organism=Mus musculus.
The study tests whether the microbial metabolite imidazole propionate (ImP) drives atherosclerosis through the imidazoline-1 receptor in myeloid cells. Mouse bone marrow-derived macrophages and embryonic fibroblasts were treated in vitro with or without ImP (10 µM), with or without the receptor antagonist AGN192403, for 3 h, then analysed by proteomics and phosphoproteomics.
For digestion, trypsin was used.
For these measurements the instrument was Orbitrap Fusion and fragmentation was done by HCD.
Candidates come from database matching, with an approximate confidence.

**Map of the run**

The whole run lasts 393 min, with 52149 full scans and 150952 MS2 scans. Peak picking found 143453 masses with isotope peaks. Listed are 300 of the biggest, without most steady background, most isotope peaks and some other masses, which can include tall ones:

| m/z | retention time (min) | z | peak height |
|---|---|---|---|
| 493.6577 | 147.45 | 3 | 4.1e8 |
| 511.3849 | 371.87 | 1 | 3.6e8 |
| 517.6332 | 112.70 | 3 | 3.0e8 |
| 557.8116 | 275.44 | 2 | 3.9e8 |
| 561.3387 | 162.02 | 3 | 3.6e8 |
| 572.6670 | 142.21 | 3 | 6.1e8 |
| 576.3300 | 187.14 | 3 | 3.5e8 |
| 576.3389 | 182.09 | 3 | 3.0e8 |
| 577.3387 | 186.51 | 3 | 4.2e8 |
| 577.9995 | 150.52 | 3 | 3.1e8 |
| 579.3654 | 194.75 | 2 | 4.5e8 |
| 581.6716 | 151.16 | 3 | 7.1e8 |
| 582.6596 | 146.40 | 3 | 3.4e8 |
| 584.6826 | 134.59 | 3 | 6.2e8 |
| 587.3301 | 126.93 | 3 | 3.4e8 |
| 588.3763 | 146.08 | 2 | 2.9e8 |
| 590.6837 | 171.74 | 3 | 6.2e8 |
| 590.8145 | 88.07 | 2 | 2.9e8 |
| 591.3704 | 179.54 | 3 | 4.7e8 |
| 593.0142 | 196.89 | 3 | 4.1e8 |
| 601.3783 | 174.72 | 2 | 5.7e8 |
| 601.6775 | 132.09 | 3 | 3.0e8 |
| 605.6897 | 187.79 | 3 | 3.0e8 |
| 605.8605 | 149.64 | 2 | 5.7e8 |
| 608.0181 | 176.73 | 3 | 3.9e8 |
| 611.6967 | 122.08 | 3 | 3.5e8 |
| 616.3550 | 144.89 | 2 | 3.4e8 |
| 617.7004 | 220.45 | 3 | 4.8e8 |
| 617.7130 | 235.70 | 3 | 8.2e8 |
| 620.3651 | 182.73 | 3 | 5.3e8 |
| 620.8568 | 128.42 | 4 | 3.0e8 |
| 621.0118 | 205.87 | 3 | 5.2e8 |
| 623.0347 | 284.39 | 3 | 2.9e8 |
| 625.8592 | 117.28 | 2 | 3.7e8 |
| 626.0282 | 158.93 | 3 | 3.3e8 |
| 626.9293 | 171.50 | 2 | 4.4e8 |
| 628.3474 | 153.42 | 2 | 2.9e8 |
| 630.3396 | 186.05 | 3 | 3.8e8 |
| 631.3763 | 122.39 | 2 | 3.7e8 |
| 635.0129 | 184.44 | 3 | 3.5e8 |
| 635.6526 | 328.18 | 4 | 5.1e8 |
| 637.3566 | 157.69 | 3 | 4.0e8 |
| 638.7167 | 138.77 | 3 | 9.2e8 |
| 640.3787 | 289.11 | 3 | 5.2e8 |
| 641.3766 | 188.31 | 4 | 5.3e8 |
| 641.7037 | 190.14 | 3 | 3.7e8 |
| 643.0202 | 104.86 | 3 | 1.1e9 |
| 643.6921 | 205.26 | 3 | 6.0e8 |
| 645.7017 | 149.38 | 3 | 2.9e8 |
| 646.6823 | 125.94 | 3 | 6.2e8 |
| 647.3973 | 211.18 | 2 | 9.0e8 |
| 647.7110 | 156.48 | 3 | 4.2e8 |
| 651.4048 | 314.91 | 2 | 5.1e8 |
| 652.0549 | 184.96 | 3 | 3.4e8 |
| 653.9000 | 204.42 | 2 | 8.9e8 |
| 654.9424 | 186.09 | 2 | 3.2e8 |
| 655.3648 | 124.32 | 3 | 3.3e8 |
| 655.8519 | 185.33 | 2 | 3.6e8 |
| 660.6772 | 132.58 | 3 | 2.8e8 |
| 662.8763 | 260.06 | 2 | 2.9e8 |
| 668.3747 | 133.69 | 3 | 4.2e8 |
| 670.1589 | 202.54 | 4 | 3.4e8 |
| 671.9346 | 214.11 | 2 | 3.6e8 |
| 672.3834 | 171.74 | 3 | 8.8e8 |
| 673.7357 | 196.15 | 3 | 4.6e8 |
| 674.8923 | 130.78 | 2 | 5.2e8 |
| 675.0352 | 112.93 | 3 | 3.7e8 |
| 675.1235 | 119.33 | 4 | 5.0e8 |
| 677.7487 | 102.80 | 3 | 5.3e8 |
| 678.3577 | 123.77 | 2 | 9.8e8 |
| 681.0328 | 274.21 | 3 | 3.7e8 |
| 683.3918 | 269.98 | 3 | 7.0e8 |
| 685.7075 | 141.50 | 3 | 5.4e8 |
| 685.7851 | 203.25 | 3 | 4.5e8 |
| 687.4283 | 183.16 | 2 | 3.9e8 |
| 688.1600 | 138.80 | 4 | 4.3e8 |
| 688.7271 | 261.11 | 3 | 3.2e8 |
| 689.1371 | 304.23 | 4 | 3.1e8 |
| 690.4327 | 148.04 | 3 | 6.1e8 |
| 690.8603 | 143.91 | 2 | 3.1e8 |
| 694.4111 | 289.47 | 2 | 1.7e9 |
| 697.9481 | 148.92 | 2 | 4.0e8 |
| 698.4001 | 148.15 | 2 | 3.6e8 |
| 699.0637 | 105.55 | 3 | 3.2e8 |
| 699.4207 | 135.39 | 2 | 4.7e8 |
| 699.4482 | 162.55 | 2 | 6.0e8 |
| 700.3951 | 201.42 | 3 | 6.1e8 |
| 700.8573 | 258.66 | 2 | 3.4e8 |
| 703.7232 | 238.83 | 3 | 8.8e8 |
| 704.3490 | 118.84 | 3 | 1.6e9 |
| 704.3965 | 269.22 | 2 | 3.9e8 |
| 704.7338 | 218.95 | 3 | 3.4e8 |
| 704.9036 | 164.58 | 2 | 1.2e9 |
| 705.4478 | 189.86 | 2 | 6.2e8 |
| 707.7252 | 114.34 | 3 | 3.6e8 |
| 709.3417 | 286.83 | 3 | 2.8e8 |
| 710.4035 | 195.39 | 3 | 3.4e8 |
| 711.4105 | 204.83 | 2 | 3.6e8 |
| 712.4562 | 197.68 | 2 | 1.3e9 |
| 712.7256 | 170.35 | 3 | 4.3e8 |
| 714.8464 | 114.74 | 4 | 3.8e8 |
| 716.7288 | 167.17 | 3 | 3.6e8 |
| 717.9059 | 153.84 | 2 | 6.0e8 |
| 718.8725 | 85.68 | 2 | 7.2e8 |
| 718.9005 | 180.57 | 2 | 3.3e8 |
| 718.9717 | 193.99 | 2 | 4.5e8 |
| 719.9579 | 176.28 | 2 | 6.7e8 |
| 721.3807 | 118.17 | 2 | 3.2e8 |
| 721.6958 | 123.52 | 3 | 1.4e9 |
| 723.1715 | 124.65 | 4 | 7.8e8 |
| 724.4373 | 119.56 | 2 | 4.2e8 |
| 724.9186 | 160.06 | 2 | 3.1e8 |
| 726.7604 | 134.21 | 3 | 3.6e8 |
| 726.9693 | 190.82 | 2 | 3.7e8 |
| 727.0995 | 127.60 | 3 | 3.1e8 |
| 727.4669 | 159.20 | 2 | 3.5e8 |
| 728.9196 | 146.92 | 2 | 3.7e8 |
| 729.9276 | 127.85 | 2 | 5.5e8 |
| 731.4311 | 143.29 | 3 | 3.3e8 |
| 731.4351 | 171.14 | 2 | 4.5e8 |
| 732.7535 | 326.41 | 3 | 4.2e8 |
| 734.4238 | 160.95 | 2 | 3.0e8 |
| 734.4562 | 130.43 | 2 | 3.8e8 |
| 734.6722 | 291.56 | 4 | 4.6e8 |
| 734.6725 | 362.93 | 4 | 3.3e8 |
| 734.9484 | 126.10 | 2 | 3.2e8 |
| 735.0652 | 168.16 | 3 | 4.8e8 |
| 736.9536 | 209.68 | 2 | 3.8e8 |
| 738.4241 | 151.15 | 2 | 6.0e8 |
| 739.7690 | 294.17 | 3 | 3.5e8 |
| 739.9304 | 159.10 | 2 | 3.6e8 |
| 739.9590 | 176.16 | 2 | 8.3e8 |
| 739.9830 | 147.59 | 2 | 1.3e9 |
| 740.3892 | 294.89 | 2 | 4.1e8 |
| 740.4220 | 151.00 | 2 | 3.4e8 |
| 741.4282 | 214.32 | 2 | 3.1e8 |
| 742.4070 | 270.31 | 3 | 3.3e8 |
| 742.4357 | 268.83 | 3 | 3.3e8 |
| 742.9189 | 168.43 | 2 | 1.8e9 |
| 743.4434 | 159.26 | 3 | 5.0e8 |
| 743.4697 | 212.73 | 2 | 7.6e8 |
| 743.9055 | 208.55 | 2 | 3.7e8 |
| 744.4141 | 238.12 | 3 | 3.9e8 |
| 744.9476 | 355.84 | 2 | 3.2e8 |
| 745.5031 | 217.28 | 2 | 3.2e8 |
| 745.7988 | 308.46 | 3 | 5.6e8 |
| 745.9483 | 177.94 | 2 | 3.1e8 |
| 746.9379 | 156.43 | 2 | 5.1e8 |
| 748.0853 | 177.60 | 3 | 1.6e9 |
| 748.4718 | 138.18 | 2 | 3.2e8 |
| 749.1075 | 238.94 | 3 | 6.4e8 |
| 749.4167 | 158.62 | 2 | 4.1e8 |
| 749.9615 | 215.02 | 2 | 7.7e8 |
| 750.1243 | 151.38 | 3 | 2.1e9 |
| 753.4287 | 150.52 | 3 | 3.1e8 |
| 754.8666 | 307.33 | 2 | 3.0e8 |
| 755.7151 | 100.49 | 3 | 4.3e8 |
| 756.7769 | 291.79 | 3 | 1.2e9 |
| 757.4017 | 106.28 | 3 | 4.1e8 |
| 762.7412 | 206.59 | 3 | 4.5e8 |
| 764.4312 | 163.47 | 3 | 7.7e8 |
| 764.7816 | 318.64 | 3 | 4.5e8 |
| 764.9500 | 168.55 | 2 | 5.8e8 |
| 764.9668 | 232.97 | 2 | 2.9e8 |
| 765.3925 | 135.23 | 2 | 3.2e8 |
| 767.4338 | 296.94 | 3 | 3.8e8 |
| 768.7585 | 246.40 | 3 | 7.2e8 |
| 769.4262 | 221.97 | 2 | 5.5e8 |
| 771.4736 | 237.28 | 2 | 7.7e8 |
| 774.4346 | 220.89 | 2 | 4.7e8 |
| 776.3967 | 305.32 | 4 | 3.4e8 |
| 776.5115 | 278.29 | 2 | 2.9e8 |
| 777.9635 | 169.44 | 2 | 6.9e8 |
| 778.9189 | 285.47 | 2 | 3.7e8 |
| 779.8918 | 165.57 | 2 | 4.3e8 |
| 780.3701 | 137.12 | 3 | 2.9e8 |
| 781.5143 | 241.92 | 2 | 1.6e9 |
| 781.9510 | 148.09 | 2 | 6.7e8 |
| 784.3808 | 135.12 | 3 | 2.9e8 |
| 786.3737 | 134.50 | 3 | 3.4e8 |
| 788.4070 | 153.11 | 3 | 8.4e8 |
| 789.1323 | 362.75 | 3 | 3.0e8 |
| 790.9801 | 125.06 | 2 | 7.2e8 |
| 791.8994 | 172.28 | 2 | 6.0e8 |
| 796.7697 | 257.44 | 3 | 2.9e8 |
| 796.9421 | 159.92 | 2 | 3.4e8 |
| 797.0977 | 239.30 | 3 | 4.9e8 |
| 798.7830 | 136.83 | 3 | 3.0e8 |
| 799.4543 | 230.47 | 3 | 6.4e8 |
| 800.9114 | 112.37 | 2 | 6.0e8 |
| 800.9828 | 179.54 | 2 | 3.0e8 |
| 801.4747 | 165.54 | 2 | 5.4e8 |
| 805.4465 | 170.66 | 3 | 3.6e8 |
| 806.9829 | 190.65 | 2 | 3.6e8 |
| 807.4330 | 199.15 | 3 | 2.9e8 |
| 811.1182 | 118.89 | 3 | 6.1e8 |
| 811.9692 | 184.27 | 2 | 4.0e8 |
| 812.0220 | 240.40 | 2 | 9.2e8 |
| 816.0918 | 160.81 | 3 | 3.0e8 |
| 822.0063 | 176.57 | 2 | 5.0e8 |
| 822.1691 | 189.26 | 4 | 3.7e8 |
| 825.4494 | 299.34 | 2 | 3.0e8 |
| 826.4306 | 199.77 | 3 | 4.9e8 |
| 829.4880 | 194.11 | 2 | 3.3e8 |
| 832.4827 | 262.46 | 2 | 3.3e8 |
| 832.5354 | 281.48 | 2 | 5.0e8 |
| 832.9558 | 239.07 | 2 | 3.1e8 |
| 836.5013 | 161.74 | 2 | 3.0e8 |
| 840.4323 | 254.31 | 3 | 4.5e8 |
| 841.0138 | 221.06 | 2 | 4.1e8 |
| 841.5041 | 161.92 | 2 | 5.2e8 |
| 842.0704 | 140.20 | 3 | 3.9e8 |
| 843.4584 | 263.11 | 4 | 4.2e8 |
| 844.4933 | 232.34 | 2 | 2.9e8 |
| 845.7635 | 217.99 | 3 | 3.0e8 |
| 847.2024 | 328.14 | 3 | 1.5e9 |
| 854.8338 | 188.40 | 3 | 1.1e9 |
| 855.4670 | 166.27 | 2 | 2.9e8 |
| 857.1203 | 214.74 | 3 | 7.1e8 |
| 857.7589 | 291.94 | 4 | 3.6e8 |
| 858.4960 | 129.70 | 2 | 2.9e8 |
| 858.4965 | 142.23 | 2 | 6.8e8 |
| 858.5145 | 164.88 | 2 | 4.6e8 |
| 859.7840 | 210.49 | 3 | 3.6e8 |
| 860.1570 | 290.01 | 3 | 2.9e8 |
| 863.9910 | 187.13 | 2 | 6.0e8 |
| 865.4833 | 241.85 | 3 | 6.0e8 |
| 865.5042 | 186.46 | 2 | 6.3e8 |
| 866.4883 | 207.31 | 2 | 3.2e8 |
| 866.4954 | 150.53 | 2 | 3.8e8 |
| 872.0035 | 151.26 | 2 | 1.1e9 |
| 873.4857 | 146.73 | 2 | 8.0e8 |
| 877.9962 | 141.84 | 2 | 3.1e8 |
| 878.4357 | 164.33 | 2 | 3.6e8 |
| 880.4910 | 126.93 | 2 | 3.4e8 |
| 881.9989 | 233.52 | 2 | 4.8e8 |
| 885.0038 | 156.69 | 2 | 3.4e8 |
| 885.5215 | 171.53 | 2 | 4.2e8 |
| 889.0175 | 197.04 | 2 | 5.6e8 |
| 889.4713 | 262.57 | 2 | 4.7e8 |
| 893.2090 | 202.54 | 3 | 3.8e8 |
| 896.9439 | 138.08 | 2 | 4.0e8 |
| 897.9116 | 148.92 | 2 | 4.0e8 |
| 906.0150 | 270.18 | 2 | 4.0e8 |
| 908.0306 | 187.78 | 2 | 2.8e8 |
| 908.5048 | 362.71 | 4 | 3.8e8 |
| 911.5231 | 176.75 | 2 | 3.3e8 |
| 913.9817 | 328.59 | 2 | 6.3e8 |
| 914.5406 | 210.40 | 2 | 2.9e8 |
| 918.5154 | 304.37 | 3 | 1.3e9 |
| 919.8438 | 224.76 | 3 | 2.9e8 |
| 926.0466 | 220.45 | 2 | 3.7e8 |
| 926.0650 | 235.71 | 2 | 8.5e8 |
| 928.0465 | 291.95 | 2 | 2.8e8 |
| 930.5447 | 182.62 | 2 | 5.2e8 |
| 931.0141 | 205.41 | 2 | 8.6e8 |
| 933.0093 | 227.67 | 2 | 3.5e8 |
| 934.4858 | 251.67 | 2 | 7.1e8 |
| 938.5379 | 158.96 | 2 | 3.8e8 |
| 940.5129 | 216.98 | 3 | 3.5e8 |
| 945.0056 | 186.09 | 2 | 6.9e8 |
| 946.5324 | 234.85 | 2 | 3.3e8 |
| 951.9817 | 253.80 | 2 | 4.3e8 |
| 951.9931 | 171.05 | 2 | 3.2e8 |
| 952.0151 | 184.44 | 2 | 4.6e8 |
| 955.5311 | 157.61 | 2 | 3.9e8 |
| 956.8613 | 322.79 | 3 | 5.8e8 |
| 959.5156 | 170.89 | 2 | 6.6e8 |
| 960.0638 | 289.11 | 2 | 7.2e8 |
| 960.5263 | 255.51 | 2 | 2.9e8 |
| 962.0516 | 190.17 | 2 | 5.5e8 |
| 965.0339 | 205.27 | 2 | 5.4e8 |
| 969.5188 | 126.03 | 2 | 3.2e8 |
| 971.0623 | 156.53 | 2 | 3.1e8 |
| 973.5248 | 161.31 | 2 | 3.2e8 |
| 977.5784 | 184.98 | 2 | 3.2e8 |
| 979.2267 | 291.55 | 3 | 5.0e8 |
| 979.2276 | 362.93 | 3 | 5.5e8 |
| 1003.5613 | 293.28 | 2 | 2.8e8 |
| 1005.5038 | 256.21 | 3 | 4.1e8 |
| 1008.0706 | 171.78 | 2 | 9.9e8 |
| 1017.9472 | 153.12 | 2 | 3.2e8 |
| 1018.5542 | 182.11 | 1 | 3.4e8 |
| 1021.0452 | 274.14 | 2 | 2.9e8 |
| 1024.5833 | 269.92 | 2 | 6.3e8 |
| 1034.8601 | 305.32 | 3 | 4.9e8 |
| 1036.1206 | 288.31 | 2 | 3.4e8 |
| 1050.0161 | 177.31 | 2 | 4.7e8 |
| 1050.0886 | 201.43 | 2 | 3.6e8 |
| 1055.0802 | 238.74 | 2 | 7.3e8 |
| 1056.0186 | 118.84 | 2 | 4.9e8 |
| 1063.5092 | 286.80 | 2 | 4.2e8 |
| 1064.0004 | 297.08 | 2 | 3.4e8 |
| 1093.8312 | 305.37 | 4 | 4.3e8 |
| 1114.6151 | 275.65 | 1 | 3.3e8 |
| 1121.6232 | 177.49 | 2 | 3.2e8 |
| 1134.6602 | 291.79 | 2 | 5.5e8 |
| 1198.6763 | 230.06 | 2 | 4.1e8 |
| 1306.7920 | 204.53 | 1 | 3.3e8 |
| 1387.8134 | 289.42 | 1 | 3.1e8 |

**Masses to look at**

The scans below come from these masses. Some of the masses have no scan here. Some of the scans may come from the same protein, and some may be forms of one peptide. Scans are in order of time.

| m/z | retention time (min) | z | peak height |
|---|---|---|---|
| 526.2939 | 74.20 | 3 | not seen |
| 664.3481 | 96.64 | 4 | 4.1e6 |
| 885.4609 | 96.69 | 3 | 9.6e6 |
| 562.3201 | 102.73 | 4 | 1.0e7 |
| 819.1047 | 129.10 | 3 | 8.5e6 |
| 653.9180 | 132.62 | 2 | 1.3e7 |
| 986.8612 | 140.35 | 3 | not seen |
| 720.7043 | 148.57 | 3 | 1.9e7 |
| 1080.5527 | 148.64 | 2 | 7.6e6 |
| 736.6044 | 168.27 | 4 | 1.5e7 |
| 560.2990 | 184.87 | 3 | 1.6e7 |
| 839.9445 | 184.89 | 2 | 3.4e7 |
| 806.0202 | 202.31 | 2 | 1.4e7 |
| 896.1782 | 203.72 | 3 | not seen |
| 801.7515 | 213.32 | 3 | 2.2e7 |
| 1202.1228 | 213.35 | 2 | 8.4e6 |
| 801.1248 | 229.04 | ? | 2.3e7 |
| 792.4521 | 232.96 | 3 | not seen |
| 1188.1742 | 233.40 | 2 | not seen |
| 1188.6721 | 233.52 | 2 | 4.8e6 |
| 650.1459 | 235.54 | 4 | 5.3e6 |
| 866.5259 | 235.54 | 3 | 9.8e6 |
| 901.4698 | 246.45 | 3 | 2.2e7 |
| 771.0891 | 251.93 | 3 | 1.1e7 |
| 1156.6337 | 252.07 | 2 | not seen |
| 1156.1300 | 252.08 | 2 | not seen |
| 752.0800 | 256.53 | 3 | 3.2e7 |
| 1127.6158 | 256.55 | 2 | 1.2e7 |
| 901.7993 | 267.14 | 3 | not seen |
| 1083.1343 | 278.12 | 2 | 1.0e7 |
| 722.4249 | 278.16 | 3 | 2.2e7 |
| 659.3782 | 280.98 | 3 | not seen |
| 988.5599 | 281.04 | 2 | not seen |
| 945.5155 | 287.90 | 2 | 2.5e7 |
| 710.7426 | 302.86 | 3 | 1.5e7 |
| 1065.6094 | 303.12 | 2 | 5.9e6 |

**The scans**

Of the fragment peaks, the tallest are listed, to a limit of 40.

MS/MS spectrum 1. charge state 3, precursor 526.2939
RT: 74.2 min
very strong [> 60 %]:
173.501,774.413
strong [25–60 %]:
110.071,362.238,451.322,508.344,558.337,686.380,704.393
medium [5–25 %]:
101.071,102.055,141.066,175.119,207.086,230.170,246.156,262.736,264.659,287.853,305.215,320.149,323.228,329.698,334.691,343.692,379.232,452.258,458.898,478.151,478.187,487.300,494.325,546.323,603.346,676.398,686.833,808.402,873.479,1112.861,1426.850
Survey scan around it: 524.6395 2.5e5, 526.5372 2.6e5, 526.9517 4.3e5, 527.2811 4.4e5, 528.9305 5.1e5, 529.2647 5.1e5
Annotation:
774.413 y(7)
558.337 y(5)
704.393 b(5)
362.238 b(1)
686.380 b(5)-18
603.346 b(4)
175.119 y(1)
487.300 y(4)
546.323 b(3)
676.398 a(5)
102.055 immonium E
873.479 y(8)
101.071 immonium Q
246.156 y(2)
305.215 whole tag
Ranking:
1. (tmtpro)-GPSGTVSEAQLAR - 99%

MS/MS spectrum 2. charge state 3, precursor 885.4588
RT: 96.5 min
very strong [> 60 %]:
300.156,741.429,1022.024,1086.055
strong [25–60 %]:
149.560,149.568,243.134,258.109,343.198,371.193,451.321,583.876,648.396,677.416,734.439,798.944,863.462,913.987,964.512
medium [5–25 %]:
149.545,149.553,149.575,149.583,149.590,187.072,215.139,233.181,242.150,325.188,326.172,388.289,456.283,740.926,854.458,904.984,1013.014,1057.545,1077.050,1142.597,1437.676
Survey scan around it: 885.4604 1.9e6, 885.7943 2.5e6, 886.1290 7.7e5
Annotation:
741.429 y(8)(2+)
300.156 b(3)
1086.055 y(15)(2+)
1022.024 y(13)(2+)
964.512 y(12)(2+)
734.439 y(4)
371.193 b(4)
451.321 y(1)
798.944 y(9)(2+)
863.462 y(10)(2+)
243.134 b(2)
913.987 y(11)(2+)
677.416 y(3)
648.396 y(6)(2+)
343.198 a(4)
583.876 y(5)(2+)
258.109 internal EGA
1077.050 y(15)-18(2+)
1142.597 y(16)(2+)
215.139 a(2)
242.150 internal GAL
1057.545 y(14)(2+)
854.458 y(10)-18(2+)
904.984 y(11)-18(2+)
1013.014 y(13)-18(2+)
187.072 internal EG
Ranking:
1. LEGALGADTTEDGEEK(tmtpro)GPEK(tmtpro) - 99%

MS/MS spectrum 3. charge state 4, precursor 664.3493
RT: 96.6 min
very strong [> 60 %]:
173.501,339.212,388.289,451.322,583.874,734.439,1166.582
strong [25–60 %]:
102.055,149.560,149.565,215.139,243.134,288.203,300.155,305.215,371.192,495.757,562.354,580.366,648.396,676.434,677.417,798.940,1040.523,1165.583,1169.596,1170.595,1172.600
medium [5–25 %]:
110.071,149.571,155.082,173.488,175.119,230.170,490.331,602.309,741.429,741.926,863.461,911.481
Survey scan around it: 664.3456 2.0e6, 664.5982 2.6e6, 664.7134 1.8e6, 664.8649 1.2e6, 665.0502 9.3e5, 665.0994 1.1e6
Same neutral mass as scan 2, at another charge and at about the same time. Shared peaks include that scan's y(1), y(3), y(4), y(5)(2+), y(6)(2+), y(8)(2+), y(9)(2+) and y(10)(2+).
Annotation:
451.322 y(1)
339.212 y(3)(2+)
734.439 y(4)
583.874 y(5)(2+)
677.417 y(3)
305.215 whole tag
102.055 immonium E
648.396 y(6)(2+)
300.155 b(3)
215.139 a(2)
243.134 b(2)
580.366 y(2)
562.354 y(2)-18
371.192 b(4)
798.940 y(9)(2+)
1169.596 y(17)-17(2+)
741.926 y(8)(2+) 13C
741.429 y(8)(2+)
490.331 internal K(tmtpro)G
155.082 internal GP
863.461 y(10)(2+)
Ranking:
1. LEGALGADTTEDGEEK(tmtpro)GPEK(tmtpro) - 99%

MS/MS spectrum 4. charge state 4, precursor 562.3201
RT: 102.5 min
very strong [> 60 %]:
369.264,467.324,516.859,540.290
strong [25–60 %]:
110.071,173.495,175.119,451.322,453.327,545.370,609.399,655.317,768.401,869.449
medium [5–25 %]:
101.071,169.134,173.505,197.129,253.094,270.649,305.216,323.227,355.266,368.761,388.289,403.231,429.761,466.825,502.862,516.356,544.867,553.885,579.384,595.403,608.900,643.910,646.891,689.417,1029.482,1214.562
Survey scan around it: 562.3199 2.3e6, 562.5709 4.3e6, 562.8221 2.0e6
Annotation:
467.324 b(3)(2+)
516.859 b(4)(2+)
369.264 b(1)(2+)
540.290 y(4)
545.370 b(5)(2+)
655.317 y(5)
609.399 b(6)(2+)
175.119 y(1)
869.449 y(7)
110.071 immonium H
768.401 y(6)
1029.482 y(8)
169.134 internal PV-28
270.649 y(4)(2+)
403.231 y(3)
305.216 whole tag
101.071 immonium Q
1214.562 y(10)
197.129 internal PV
689.417 b(7)(2+)
253.094 internal DH
Ranking:
1. (tmtpro)-K(tmtpro)PVVGQC(cam)TIDHLDR - 99%

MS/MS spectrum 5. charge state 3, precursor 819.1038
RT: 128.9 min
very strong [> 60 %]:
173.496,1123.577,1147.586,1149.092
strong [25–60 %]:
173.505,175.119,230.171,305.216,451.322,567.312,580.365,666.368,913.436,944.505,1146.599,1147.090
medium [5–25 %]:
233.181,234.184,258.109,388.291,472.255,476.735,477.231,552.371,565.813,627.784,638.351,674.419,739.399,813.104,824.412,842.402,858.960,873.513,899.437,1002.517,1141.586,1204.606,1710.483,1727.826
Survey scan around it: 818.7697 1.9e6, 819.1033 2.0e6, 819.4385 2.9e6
Annotation:
1123.577 y(10)
567.312 b(2)
944.505 y(14)(2+)
666.368 b(6)(2+)
175.119 y(1)
305.216 whole tag
913.436 y(8)
813.104 p-17(3+)
638.351 b(3)
842.402 y(7)
739.399 b(4)
899.437 b(5)
Ranking:
1. (tmtpro)-FDATC(cam)K(tmtpro)PLASTTQYSR isolated at M+1 - 99%

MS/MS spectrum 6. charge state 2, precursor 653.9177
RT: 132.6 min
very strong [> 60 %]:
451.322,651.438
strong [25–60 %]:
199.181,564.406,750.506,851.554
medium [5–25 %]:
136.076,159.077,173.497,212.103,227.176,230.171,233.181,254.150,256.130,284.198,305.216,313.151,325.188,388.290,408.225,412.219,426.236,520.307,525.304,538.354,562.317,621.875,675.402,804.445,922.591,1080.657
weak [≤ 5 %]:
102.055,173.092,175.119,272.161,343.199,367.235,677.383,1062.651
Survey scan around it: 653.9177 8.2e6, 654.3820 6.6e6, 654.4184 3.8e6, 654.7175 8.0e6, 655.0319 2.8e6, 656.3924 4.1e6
Annotation:
651.438 y(3)
451.322 y(1)
199.181 a(2)
851.554 y(5)
564.406 y(2)
750.506 y(4)
922.591 y(6)
227.176 b(2)
1080.657 y(8)
254.150 internal IGT-18
305.216 whole tag
284.198 b(3)
159.077 internal GT
272.161 internal IGT
367.235 b(4)-18
343.199 internal IGTA
1062.651 y(8)-18
173.092 internal TA
Ranking:
1. LIGTATVSLK(tmtpro) - 99%

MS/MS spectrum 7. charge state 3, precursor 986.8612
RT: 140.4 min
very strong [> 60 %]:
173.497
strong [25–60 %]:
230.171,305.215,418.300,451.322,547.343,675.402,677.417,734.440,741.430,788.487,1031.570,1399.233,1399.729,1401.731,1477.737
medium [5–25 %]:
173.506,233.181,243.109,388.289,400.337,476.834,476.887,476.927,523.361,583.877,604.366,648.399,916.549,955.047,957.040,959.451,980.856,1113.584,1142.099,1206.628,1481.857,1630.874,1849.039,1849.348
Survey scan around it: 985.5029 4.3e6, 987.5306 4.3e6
Compared with scan 3, the neutral mass is about 304.19 Da heavier. Shared peaks include that scan's y(1), y(3), y(4), y(5)(2+), y(6)(2+) and y(8)(2+). Shifted by that mass: scan 3's b(4) to 675.402.
Annotation:
741.430 y(8)(2+)
734.440 y(4)
675.402 b(4)
418.300 b(1)
305.215 whole tag
451.322 y(1)
788.487 b(5)
677.417 y(3)
547.343 b(2)
1031.570 b(8)
1477.737 b(12)
583.877 y(5)(2+)
980.856 p-18(3+)
916.549 b(7)
1481.857 y(8)
604.366 b(3)
648.399 y(6)(2+)
1206.628 y(18)(2+)
Ranking:
1. (tmtpro)-LEGALGADTTEDGEEK(tmtpro)GPEK(tmtpro) - 99%

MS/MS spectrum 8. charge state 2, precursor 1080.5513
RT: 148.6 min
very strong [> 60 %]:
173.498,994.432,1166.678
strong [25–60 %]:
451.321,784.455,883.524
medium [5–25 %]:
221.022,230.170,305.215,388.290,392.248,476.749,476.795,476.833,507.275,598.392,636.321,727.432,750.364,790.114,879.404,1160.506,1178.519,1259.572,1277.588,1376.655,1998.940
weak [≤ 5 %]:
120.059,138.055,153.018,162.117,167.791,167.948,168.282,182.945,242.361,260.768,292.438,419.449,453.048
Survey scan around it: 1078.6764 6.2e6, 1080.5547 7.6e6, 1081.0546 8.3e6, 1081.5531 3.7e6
Annotation:
994.432 b(6)
1166.678 y(8)
784.455 y(4)
451.321 y(1)
883.524 y(5)
598.392 y(2)
507.275 b(2)
879.404 b(5)
1277.588 b(9)
636.321 b(3)
305.215 whole tag
750.364 b(4)
727.432 y(3)
1376.655 b(10)
1178.519 b(8)
392.248 b(1)
1259.572 b(9)-18
1160.506 b(8)-18
Ranking:
1. (tmtpro)-SDENEDPSVVGEFK(tmtpro) - 99%

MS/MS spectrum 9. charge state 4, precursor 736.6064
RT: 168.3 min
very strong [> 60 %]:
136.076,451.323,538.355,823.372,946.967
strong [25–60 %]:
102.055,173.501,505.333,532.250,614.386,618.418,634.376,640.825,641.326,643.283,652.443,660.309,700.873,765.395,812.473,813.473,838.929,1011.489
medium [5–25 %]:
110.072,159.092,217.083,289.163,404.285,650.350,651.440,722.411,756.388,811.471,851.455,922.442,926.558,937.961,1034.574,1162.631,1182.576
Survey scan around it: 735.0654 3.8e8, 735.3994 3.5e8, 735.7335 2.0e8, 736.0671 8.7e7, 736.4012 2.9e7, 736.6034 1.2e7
Annotation:
823.372 y(6)
136.076 immonium Y
946.967 b(15)(2+)
660.309 y(5)
1011.489 b(16)(2+)
532.250 y(4)
765.395 b(12)(2+)
618.418 b(3)
102.055 immonium E
505.333 b(2)
643.283 y(5)-17
700.873 b(11)(2+)
838.929 b(13)(2+)
1034.574 b(7)
650.350 b(10)(2+)
289.163 y(2)
1162.631 b(9)
937.961 b(15)-18(2+)
217.083 internal TD
756.388 b(12)-18(2+)
110.072 immonium H
922.442 y(7)
Ranking:
1. (tmtpro)-SLLTEADAGHTEFTDEVYQNENR - 99%

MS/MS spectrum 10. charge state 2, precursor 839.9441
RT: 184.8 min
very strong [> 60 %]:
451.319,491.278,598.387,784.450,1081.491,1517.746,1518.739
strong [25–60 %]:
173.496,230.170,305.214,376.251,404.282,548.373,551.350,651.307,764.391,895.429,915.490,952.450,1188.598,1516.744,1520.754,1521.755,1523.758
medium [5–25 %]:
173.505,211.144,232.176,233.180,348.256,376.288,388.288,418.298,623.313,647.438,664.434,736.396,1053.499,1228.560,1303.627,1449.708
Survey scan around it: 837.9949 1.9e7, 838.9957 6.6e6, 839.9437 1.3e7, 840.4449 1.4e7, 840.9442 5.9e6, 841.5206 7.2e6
Annotation:
451.319 y(1)
784.450 y(4)
491.278 b(2)
1081.491 b(7)
598.387 y(2)
305.214 whole tag
895.429 b(5)
764.391 b(4)
915.490 y(5)
651.307 b(3)
1188.598 y(7)
952.450 b(6)
376.251 b(1)
736.396 a(4)
1228.560 b(8)
1303.627 y(8)
623.313 a(3)
348.256 a(1)
1053.499 a(7)
Ranking:
1. (tmtpro)-ADC(cam)LMGEFK(tmtpro) - 99%

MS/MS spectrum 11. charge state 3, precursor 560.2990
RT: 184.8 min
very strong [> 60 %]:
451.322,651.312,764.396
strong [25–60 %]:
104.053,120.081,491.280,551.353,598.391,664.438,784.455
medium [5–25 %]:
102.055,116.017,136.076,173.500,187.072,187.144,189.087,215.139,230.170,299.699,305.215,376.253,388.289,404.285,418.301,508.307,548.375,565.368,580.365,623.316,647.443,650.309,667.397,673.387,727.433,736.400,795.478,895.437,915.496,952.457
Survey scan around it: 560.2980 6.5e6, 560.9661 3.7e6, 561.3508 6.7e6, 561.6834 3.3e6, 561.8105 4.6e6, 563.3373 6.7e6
Same neutral mass as scan 10, at another charge and at about the same time. Recurring here: that scan's b(3), b(4), b(5), b(6), y(1), y(2), y(4) and y(5).
Annotation:
451.322 y(1)
651.312 b(3)
764.396 b(4)
598.391 y(2)
104.053 immonium M
784.455 y(4)
120.081 immonium F
491.280 b(2)
736.400 a(4)
623.316 a(3)
305.215 whole tag
376.253 b(1)
187.072 internal GE
895.437 b(5)
102.055 immonium E
299.699 y(2)(2+)
952.457 b(6)
727.433 y(3)
915.496 y(5)
Ranking:
1. (tmtpro)-ADC(cam)LMGEFK(tmtpro) - 99%

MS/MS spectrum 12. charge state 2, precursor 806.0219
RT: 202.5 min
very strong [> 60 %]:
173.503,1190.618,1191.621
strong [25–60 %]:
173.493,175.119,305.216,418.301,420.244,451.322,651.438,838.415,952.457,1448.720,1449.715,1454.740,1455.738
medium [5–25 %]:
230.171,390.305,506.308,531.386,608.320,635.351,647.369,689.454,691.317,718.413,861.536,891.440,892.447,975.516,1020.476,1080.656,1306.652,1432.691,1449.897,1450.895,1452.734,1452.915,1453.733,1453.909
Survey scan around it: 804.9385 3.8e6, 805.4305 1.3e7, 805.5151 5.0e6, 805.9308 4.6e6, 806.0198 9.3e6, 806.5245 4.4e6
Relative to scan 6, the neutral mass is about 304.21 Da heavier. Recurring here: scan 6's y(1), y(3) and y(8). Moved by the same mass: scan 6's b(2) to 531.386.
Annotation:
418.301 b(1)
651.438 y(3)
451.322 y(1)
305.216 whole tag
1080.656 y(8)
531.386 b(2)
861.536 b(6)
390.305 a(1)
689.454 b(4)
Ranking:
1. (tmtpro)-LIGTATVSLK(tmtpro) - 99%

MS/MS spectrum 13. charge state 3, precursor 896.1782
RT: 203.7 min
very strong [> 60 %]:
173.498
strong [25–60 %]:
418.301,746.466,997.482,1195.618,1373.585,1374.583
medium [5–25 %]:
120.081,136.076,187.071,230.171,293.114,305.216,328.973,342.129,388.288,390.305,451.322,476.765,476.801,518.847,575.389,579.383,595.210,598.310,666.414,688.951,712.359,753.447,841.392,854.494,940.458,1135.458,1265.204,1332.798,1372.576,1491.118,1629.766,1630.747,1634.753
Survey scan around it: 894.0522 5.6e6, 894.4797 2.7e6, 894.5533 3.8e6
Annotation:
746.466 b(7)(2+)
1195.618 y(9)
518.847 b(3)(2+)
575.389 b(4)(2+)
305.216 whole tag
451.322 y(1)
753.447 y(5)
579.383 y(3)
666.414 y(4)
688.951 b(6)(2+)
342.129 internal DPE
854.494 y(6)
598.310 y(9)(2+)
Ranking:
1. (tmtpro)-K(tmtpro)WLLLNDPEDTSSGAK(tmtpro) - 99%

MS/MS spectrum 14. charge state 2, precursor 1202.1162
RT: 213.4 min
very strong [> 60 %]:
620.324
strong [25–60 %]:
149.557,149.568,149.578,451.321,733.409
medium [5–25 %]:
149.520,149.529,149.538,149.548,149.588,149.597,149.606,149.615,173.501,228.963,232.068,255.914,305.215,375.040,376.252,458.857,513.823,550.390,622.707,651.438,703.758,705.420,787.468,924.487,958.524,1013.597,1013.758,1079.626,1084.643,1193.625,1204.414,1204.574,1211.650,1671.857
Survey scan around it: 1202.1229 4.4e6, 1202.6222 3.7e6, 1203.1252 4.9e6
Annotation:
620.324 b(3)
733.409 b(4)
451.321 y(1)
376.252 b(1)
550.390 y(2)
305.215 whole tag
1084.643 y(7)
651.438 y(3)
958.524 b(6)
1204.574 b(8)
1193.625 p-17(2+)
1013.597 y(6)
Ranking:
1. (tmtpro)-AEDIPQMDDAFSQTVK(tmtpro) - 90%

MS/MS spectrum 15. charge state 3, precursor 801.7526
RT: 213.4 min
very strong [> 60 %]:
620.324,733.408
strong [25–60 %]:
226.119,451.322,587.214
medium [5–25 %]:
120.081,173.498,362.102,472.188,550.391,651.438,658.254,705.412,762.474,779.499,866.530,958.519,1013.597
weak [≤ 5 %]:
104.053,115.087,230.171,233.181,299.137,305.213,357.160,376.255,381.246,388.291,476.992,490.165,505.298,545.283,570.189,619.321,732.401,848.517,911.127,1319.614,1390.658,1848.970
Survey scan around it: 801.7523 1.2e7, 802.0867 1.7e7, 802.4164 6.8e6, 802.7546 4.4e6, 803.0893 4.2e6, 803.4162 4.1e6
The same neutral mass as scan 14, at another charge and at about the same time. Recurring here: scan 14's b(1), b(3), b(4), b(6), y(1), y(2), y(3) and y(6).
Annotation:
733.408 b(4)
620.324 b(3)
451.322 y(1)
587.214 internal PQMDD
226.119 internal PQ
550.391 y(2)
651.438 y(3)
958.519 b(6)
866.530 y(5)
472.188 internal PQMD
705.412 a(4)
120.081 immonium F
658.254 internal PQMDDA
362.102 internal MDD
779.499 y(4)
762.474 y(4)-17
1013.597 y(6)
1319.614 b(9)
376.255 b(1)
357.160 internal PQM
1390.658 b(10)
104.053 immonium M
505.298 b(2)
848.517 y(5)-18
490.165 internal QMDD
381.246 y(4)-18(2+)
305.213 whole tag
Ranking:
1. (tmtpro)-AEDIPQMDDAFSQTVK(tmtpro) - 99%

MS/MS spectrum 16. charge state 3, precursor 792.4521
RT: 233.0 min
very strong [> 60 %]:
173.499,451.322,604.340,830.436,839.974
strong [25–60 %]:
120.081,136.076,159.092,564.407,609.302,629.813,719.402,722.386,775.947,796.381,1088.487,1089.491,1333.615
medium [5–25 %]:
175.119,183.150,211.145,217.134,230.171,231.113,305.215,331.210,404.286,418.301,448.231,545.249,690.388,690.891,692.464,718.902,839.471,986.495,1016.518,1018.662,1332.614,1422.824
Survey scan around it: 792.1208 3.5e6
Annotation:
451.322 y(1)
604.340 b(3)
830.436 b(5)
564.407 y(2)
159.092 immonium W
692.464 y(3)
1016.518 b(6)
305.215 whole tag
1018.662 y(6)
Ranking:
1. (tmtpro)-NANPEWNQVVNLQIK(tmtpro) - 99%

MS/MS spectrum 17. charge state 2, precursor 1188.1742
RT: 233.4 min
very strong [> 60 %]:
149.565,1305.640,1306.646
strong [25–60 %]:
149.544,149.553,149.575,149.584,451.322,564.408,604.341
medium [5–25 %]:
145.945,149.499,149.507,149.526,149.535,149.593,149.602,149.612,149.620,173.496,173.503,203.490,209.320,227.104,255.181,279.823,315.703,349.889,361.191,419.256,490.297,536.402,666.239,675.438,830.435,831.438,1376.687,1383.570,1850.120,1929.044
Same neutral mass as scan 16, in a different charge state and at about the same time. The peaks in common include scan 16's b(3), b(5), y(1) and y(2).
Annotation:
604.341 b(3)
451.322 y(1)
564.408 y(2)
419.256 b(1)
830.435 b(5)
490.297 b(2)
675.438 y(3)-17
Ranking:
1. (tmtpro)-NANPEWNQVVNLQIK(tmtpro) - 90%

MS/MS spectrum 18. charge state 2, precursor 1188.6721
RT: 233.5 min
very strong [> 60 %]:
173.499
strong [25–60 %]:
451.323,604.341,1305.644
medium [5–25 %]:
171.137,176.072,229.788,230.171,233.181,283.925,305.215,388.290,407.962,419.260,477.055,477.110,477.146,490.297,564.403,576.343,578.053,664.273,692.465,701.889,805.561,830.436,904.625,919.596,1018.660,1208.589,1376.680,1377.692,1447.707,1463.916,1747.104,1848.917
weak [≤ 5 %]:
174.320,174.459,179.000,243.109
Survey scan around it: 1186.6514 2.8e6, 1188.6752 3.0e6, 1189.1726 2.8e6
Annotation:
604.341 b(3)
451.323 y(1)
830.436 b(5)
1018.660 y(6)
419.260 b(1)
490.297 b(2)
564.403 y(2)
692.465 y(3)
919.596 y(5)
576.343 a(3)
305.215 whole tag
Ranking:
1. (tmtpro)-NANPEWNQVVNLQIK(tmtpro) isolated at M+1 - 98%

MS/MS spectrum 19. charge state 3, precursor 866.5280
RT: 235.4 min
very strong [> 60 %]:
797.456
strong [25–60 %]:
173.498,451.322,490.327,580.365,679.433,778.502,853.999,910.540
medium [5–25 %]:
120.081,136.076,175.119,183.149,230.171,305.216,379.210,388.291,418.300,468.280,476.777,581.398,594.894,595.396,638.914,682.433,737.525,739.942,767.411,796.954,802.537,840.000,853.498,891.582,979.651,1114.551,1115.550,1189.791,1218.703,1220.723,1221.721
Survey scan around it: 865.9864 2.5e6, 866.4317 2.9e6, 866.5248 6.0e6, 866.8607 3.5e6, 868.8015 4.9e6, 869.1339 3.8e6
Annotation:
797.456 b(9)(2+)
853.999 b(10)(2+)
679.433 y(3)
451.322 y(1)
910.540 b(11)(2+)
490.327 b(3)(2+)
778.502 y(4)
580.365 y(2)
595.396 b(5)(2+)
739.942 b(8)(2+)
979.651 b(3)
305.216 whole tag
891.582 y(5)
638.914 b(6)(2+)
737.525 b(1)
1189.791 b(5)
682.433 b(7)(2+)
Ranking:
1. (tmtpro)-K(tmtpro)LEPISSDDLLVVEK(tmtpro) - 99%

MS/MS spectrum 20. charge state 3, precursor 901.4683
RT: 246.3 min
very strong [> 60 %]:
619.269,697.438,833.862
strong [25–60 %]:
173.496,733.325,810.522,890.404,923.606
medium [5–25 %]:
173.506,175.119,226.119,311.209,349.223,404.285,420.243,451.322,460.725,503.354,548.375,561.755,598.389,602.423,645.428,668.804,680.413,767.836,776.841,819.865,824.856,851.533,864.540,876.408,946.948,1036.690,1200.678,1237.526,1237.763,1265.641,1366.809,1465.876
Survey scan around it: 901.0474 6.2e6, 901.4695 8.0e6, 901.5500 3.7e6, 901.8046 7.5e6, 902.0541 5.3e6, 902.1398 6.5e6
Annotation:
697.438 y(7)
833.862 b(12)(2+)
619.269 b(8)(2+)
810.522 y(8)
890.404 b(13)(2+)
923.606 y(9)
733.325 b(10)(2+)
824.856 b(12)-18(2+)
776.841 b(11)(2+)
460.725 b(5)(2+)
561.755 b(7)(2+)
668.804 b(9)(2+)
1237.763 y(12)
175.119 y(1)
767.836 b(11)-18(2+)
1036.690 y(10)
1237.526 b(8)
226.119 internal PAG
946.948 b(14)(2+)
420.243 b(1)
680.413 y(7)-17
1366.809 y(13)
1465.876 y(14)
349.223 y(7)(2+)
Ranking:
1. (tmtpro)-DRDNDSDDVESNLLLPAGIALR - 99%

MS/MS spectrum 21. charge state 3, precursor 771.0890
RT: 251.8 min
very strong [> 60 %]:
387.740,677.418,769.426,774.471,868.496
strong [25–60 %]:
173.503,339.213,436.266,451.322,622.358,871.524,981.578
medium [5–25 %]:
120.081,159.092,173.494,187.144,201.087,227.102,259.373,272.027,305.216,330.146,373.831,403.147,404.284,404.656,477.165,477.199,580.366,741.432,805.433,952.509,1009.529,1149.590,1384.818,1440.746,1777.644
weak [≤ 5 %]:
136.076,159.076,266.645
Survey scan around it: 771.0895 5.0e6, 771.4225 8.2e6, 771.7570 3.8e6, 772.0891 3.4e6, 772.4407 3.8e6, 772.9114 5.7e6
Annotation:
387.740 y(4)(2+)
677.418 y(3)
868.496 b(5)
774.471 y(4)
769.426 b(4)
436.266 y(5)(2+)
871.524 y(5)
339.213 y(3)(2+)
622.358 b(3)
451.322 y(1)
981.578 b(6)
404.284 b(1)
580.366 y(2)
741.432 a(4)
120.081 immonium F
305.216 whole tag
1440.746 b(11)
403.147 internal TGDE
227.102 internal EP
159.076 internal GT
Ranking:
1. (tmtpro)-VSMFVLGTGDEPPPEK(tmtpro) - 99%

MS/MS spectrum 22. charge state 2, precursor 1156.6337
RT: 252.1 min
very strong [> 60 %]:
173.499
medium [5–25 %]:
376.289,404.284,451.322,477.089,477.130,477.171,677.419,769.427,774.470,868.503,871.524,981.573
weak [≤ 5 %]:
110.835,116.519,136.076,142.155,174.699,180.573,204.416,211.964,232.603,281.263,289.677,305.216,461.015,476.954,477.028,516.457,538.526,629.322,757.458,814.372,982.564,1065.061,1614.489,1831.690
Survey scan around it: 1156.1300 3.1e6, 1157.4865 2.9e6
Annotation:
871.524 y(5)
451.322 y(1)
774.470 y(4)
404.284 b(1)
981.573 b(6)
769.427 b(4)
868.503 b(5)
677.419 y(3)
376.289 a(1)
305.216 whole tag
982.564 y(6)-18
Ranking:
1. (tmtpro)-VSMFVLGTGDEPPPEK(tmtpro) isolated at M+1 - 99%

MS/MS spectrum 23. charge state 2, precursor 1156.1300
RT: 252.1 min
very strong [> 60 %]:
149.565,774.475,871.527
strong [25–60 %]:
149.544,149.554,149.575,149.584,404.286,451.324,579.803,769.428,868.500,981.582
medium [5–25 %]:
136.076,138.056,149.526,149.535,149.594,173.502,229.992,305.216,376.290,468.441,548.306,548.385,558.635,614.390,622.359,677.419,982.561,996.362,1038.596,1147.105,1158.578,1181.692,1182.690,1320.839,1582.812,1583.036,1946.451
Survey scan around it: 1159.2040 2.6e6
Same neutral mass as scan 21, in a different charge state and at about the same time. Recurring here: that scan's b(3), b(4), b(5), b(6), y(1), y(3), y(4) and y(5).
Annotation:
871.527 y(5)
774.475 y(4)
451.324 y(1)
868.500 b(5)
404.286 b(1)
769.428 b(4)
981.582 b(6)
376.290 a(1)
305.216 whole tag
622.359 b(3)
677.419 y(3)
982.561 y(6)-18
1038.596 b(7)
Ranking:
1. (tmtpro)-VSMFVLGTGDEPPPEK(tmtpro) - 99%

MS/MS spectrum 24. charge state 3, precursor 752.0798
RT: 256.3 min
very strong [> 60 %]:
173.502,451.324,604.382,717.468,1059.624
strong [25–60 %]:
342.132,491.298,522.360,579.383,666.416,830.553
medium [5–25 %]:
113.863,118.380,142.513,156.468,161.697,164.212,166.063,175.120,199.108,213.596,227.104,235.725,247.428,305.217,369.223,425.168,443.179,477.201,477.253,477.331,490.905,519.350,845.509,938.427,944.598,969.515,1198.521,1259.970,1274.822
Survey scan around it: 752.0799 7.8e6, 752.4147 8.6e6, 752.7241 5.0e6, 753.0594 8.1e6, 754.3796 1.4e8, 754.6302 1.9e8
Relative to scan 13, the neutral mass is about 432.30 Da lighter. Recurring here: that scan's y(1), y(3) and y(4).
Annotation:
717.468 b(3)
1059.624 b(6)
451.324 y(1)
604.382 b(2)
666.416 y(4)
491.298 b(1)
579.383 y(3)
830.553 b(4)
342.132 internal DPE
522.360 y(2)
227.104 internal PE
944.598 b(5)
443.179 internal PEDT
305.217 whole tag
199.108 internal PE-28
Ranking:
1. (tmtpro)-WLLLNDPEDTSSGAK(tmtpro) - 99%

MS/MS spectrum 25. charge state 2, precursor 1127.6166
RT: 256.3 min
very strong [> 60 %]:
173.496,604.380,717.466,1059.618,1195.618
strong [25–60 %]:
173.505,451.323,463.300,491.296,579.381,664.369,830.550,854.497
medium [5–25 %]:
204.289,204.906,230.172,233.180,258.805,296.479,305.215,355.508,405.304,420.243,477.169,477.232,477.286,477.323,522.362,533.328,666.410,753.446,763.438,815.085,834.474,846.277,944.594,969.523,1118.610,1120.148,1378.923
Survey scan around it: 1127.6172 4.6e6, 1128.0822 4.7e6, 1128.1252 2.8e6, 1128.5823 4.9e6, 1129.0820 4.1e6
The same neutral mass as scan 24, in a different charge state and at about the same time. Recurring here: scan 24's b(3), b(4), b(5), b(6), y(1), y(2), y(3) and y(4).
Annotation:
1195.618 y(9)
717.466 b(3)
1059.618 b(6)
604.380 b(2)
491.296 b(1)
451.323 y(1)
830.550 b(4)
854.497 y(6)
579.381 y(3)
463.300 a(1)
305.215 whole tag
969.523 y(7)
666.410 y(4)
753.446 y(5)
944.594 b(5)
1118.610 p-18(2+)
522.362 y(2)
Ranking:
1. (tmtpro)-WLLLNDPEDTSSGAK(tmtpro) - 99%

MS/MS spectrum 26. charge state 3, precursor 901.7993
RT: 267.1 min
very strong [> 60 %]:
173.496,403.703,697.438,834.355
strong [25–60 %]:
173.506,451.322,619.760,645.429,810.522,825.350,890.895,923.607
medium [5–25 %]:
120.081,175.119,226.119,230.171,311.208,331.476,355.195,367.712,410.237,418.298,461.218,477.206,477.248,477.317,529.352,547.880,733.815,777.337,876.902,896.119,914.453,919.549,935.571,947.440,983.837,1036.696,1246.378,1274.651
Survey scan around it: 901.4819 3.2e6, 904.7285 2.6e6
Relative to scan 20, the neutral mass is about 0.99 Da heavier. Shared peaks include that scan's y(1), y(7), y(8), y(9) and y(10). Shifted by that mass, divided by the ion's charge: scan 20's b(5)(2+) to 461.218, b(8)(2+) to 619.760, b(10)(2+) to 733.815, b(11)(2+) to 777.337, b(12)(2+) to 834.355.
Annotation:
697.438 y(7)
403.703 b(4)(2+)
834.355 b(12)(2+)
810.522 y(8)
923.607 y(9)
890.895 b(13)(2+)
619.760 b(8)(2+)
825.350 b(12)-18(2+)
733.815 b(10)(2+)
175.119 y(1)
947.440 b(14)(2+)
896.119 p-17(3+)
461.218 b(5)(2+)
777.337 b(11)(2+)
1036.696 y(10)
226.119 internal PAG
529.352 y(5)
Ranking:
1. (tmtpro)-DRDN(deam)DSDDVESNLLLPAGIALR - 95%

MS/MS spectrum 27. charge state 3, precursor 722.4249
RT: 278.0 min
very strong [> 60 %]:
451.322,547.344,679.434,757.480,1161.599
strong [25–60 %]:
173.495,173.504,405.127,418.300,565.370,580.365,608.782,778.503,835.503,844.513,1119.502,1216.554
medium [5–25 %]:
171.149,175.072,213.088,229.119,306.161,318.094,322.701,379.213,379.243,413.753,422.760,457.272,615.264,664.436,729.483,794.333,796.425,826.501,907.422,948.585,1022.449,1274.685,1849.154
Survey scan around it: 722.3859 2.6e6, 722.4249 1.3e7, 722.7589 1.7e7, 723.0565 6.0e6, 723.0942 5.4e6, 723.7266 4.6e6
Against scan 19, the neutral mass is about 432.31 Da lighter. The peaks in common include that scan's y(1), y(2), y(3) and y(4). Shifted by that mass: that scan's b(3) to 547.344 (b(2) here), b(5) to 757.480 (b(4) here).
Annotation:
757.480 b(4)
1161.599 b(8)
547.344 b(2)
679.434 y(3)
451.322 y(1)
580.365 y(2)
418.300 b(1)
405.127 internal SSDD
778.503 y(4)
844.513 b(5)
1274.685 b(9)
318.094 internal SDD
615.264 internal PISSDD
729.483 a(4)
229.119 internal DL
175.072 internal SS
826.501 b(5)-18
Ranking:
1. (tmtpro)-LEPISSDDLLVVEK(tmtpro) - 99%
Likely interfering peptide: (tmtpro)-LFVGNLPPDITEEEMR (3+), giving y(2) 306.161, b(2) 565.370, b(3) 664.436, y(6) 794.333, b(5) 835.503, y(7) 907.422, b(6) 948.585, y(8) 1022.449, y(9) 1119.502, y(10) 1216.554

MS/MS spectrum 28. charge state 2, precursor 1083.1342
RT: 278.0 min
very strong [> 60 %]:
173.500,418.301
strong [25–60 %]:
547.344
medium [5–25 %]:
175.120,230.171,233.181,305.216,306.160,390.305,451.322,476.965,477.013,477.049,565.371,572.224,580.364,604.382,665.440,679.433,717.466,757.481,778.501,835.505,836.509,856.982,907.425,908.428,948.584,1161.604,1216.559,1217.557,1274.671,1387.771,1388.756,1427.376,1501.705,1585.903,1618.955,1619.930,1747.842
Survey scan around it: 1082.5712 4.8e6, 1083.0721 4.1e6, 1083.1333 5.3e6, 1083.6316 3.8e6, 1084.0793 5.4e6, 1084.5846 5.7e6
The same neutral mass as scan 27, in a different charge state and at about the same time. Recurring here: that scan's b(1), b(2), b(4), b(8), y(1), y(2), y(3) and y(4).
Annotation:
418.301 b(1)
547.344 b(2)
451.322 y(1)
305.216 whole tag
390.305 a(1)
679.433 y(3)
580.364 y(2)
778.501 y(4)
757.481 b(4)
1161.604 b(8)
1387.771 b(10)
1585.903 b(12)
Ranking:
1. (tmtpro)-LEPISSDDLLVVEK(tmtpro) - 99%
Likely interfering peptide: (tmtpro)-LFVGNLPPDITEEEMR (2+), giving y(1) 175.120, y(2) 306.160, b(2) 565.371, b(5) 835.505, y(7) 907.425, b(6) 948.584, y(10) 1216.559

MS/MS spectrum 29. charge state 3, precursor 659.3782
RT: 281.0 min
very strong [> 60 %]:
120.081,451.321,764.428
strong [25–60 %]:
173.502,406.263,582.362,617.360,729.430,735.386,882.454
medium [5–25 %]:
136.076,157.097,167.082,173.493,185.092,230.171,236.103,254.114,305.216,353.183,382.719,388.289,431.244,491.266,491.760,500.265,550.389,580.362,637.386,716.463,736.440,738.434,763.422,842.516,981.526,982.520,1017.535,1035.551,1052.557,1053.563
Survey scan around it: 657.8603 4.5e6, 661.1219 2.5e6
Annotation:
764.428 b(4)
451.321 y(1)
120.081 immonium F
617.360 b(3)
406.263 b(1)
729.430 y(3)
582.362 y(2)
842.516 y(4)
1017.535 b(7)-18
305.216 whole tag
185.092 internal PS
1035.551 b(7)
157.097 internal PS-28
167.082 internal PS-18
Ranking:
1. (tmtpro)-TPNFPSSVLFMK(tmtpro) - 99%

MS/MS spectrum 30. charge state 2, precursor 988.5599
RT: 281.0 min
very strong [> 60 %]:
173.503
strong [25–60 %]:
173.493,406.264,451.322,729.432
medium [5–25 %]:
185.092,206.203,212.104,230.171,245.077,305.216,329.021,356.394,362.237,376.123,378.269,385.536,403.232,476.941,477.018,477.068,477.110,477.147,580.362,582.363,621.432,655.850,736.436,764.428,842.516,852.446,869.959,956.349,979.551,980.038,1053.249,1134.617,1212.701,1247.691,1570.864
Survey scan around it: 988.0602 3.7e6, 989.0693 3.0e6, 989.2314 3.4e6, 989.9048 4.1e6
Same neutral mass as scan 29, at another charge and at about the same time. The peaks in common include scan 29's b(1), b(4), y(1), y(2), y(3) and y(4).
Annotation:
406.264 b(1)
451.322 y(1)
729.432 y(3)
1212.701 y(8)
305.216 whole tag
1570.864 y(11)
582.363 y(2)
764.428 b(4)
736.436 a(4)
842.516 y(4)
378.269 a(1)
212.104 internal PN
1247.691 b(9)
185.092 internal PS
1134.617 b(8)
Ranking:
1. (tmtpro)-TPNFPSSVLFMK(tmtpro) - 99%

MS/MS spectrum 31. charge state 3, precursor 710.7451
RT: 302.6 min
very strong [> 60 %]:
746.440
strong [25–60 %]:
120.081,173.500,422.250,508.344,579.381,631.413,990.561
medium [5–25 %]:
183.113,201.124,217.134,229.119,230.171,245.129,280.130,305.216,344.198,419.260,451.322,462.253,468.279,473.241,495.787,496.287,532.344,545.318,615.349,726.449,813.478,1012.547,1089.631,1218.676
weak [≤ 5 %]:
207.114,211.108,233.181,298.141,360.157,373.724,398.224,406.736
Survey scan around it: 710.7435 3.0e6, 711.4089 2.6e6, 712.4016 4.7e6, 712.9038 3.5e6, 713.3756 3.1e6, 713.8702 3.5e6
Annotation:
746.440 b(4)
508.344 y(2)
990.561 b(6)
579.381 y(3)
631.413 b(3)
120.081 immonium F
451.322 y(1)
532.344 b(2)
217.134 internal PF-28
813.478 y(5)
245.129 internal PF
726.449 y(4)
229.119 internal VE
1089.631 b(7)
1218.676 b(8)
344.198 internal PFV
419.260 b(1)
305.216 whole tag
473.241 internal PFVE
201.124 internal VE-28
211.108 internal VE-18
360.157 internal DPF
Ranking:
1. (tmtpro)-NLVDPFVEVSFAGK(tmtpro) - 99%

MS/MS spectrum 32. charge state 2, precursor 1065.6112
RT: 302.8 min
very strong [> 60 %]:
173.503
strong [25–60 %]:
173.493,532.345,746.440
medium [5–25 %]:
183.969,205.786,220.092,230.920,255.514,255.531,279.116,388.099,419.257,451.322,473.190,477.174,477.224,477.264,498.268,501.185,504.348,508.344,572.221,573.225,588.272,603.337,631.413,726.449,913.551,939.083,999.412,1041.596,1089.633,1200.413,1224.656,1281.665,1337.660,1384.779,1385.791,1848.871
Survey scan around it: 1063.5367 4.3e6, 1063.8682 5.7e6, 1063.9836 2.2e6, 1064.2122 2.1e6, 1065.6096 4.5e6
Same neutral mass as scan 31, at another charge and at about the same time. Recurring here: scan 31's b(1), b(2), b(3), b(4), b(7), y(1), y(2) and y(4).
Annotation:
746.440 b(4)
532.345 b(2)
631.413 b(3)
451.322 y(1)
1385.791 y(10) 13C
508.344 y(2)
419.257 b(1)
504.348 a(2)
726.449 y(4)
1384.779 y(10)
1041.596 y(7)
1089.633 b(7)
Ranking:
1. (tmtpro)-NLVDPFVEVSFAGK(tmtpro) - 99%

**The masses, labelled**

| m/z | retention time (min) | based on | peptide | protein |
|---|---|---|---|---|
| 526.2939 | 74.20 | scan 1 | (tmtpro)-GPSGTVSEAQLAR | Myof |
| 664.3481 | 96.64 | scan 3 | LEGALGADTTEDGEEK(tmtpro)GPEK(tmtpro) | Myof |
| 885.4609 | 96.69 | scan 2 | LEGALGADTTEDGEEK(tmtpro)GPEK(tmtpro) | Myof |
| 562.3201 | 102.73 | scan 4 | (tmtpro)-K(tmtpro)PVVGQC(cam)TIDHLDR | Myof |
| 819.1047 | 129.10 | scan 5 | (tmtpro)-FDATC(cam)K(tmtpro)PLASTTQYSR isolated at M+1 | Myof |
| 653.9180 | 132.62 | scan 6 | LIGTATVSLK(tmtpro) | Myof |
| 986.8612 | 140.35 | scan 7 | (tmtpro)-LEGALGADTTEDGEEK(tmtpro)GPEK(tmtpro) | Myof |
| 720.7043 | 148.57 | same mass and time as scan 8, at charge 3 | (tmtpro)-SDENEDPSVVGEFK(tmtpro) | Myof |
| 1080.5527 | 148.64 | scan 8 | (tmtpro)-SDENEDPSVVGEFK(tmtpro) | Myof |
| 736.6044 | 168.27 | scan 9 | (tmtpro)-SLLTEADAGHTEFTDEVYQNENR | Myof |
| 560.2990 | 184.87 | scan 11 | (tmtpro)-ADC(cam)LMGEFK(tmtpro) | Myof |
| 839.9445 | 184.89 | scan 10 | (tmtpro)-ADC(cam)LMGEFK(tmtpro) | Myof |
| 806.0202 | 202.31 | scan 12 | (tmtpro)-LIGTATVSLK(tmtpro) | Myof |
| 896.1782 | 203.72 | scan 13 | (tmtpro)-K(tmtpro)WLLLNDPEDTSSGAK(tmtpro) | Myof |
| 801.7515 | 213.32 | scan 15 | (tmtpro)-AEDIPQMDDAFSQTVK(tmtpro) | Myof |
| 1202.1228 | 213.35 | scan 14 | (tmtpro)-AEDIPQMDDAFSQTVK(tmtpro) | Myof |
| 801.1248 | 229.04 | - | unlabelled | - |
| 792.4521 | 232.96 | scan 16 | (tmtpro)-NANPEWNQVVNLQIK(tmtpro) | Myof |
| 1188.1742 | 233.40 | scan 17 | (tmtpro)-NANPEWNQVVNLQIK(tmtpro) | Myof |
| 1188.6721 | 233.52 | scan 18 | (tmtpro)-NANPEWNQVVNLQIK(tmtpro) isolated at M+1 | Myof |
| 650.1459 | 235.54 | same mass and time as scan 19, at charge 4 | (tmtpro)-K(tmtpro)LEPISSDDLLVVEK(tmtpro) | Myof |
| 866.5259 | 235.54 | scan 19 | (tmtpro)-K(tmtpro)LEPISSDDLLVVEK(tmtpro) | Myof |
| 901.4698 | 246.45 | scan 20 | (tmtpro)-DRDNDSDDVESNLLLPAGIALR | Myof |
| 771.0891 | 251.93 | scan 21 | (tmtpro)-VSMFVLGTGDEPPPEK(tmtpro) | Myof |
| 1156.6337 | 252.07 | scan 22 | (tmtpro)-VSMFVLGTGDEPPPEK(tmtpro) isolated at M+1 | Myof |
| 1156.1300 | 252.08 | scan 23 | (tmtpro)-VSMFVLGTGDEPPPEK(tmtpro) | Myof |
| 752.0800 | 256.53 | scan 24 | (tmtpro)-WLLLNDPEDTSSGAK(tmtpro) | Myof |
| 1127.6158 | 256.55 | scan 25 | (tmtpro)-WLLLNDPEDTSSGAK(tmtpro) | Myof |
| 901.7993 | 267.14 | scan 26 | (tmtpro)-DRDN(deam)DSDDVESNLLLPAGIALR | Myof |
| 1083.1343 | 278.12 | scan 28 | (tmtpro)-LEPISSDDLLVVEK(tmtpro) | Myof |
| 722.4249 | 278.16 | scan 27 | (tmtpro)-LEPISSDDLLVVEK(tmtpro) | Myof |
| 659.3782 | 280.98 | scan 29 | (tmtpro)-TPNFPSSVLFMK(tmtpro) | Myof |
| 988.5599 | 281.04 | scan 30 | (tmtpro)-TPNFPSSVLFMK(tmtpro) | Myof |
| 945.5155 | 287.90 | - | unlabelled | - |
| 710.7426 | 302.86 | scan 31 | (tmtpro)-NLVDPFVEVSFAGK(tmtpro) | Myof (or a close relative) |
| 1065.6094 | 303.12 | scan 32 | (tmtpro)-NLVDPFVEVSFAGK(tmtpro) | Myof (or a close relative) |

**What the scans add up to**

- Scans 1, 2, 3, 4, 5, 6, 7, 8, 9, 10, 11, 12, 13, 14, 15, 16, 17, 18, 19, 20, 21, 22, 23, 24, 25, 26, 27, 28, 29, 30, 31 and 32: 18 peptides of Myoferlin (Myof, Q69ZN7). These scans cover residues 80-89, 168-180, 273-281, 298-313, 318-333, 335-356, 367-382, 393-406, 416-430, 540-554, 593-608, 905-927, 1081-1100, 1336-1347, 1373-1386 and 1495-1508 of its 2048 residues. 1 of the peptides could also come from a close relative.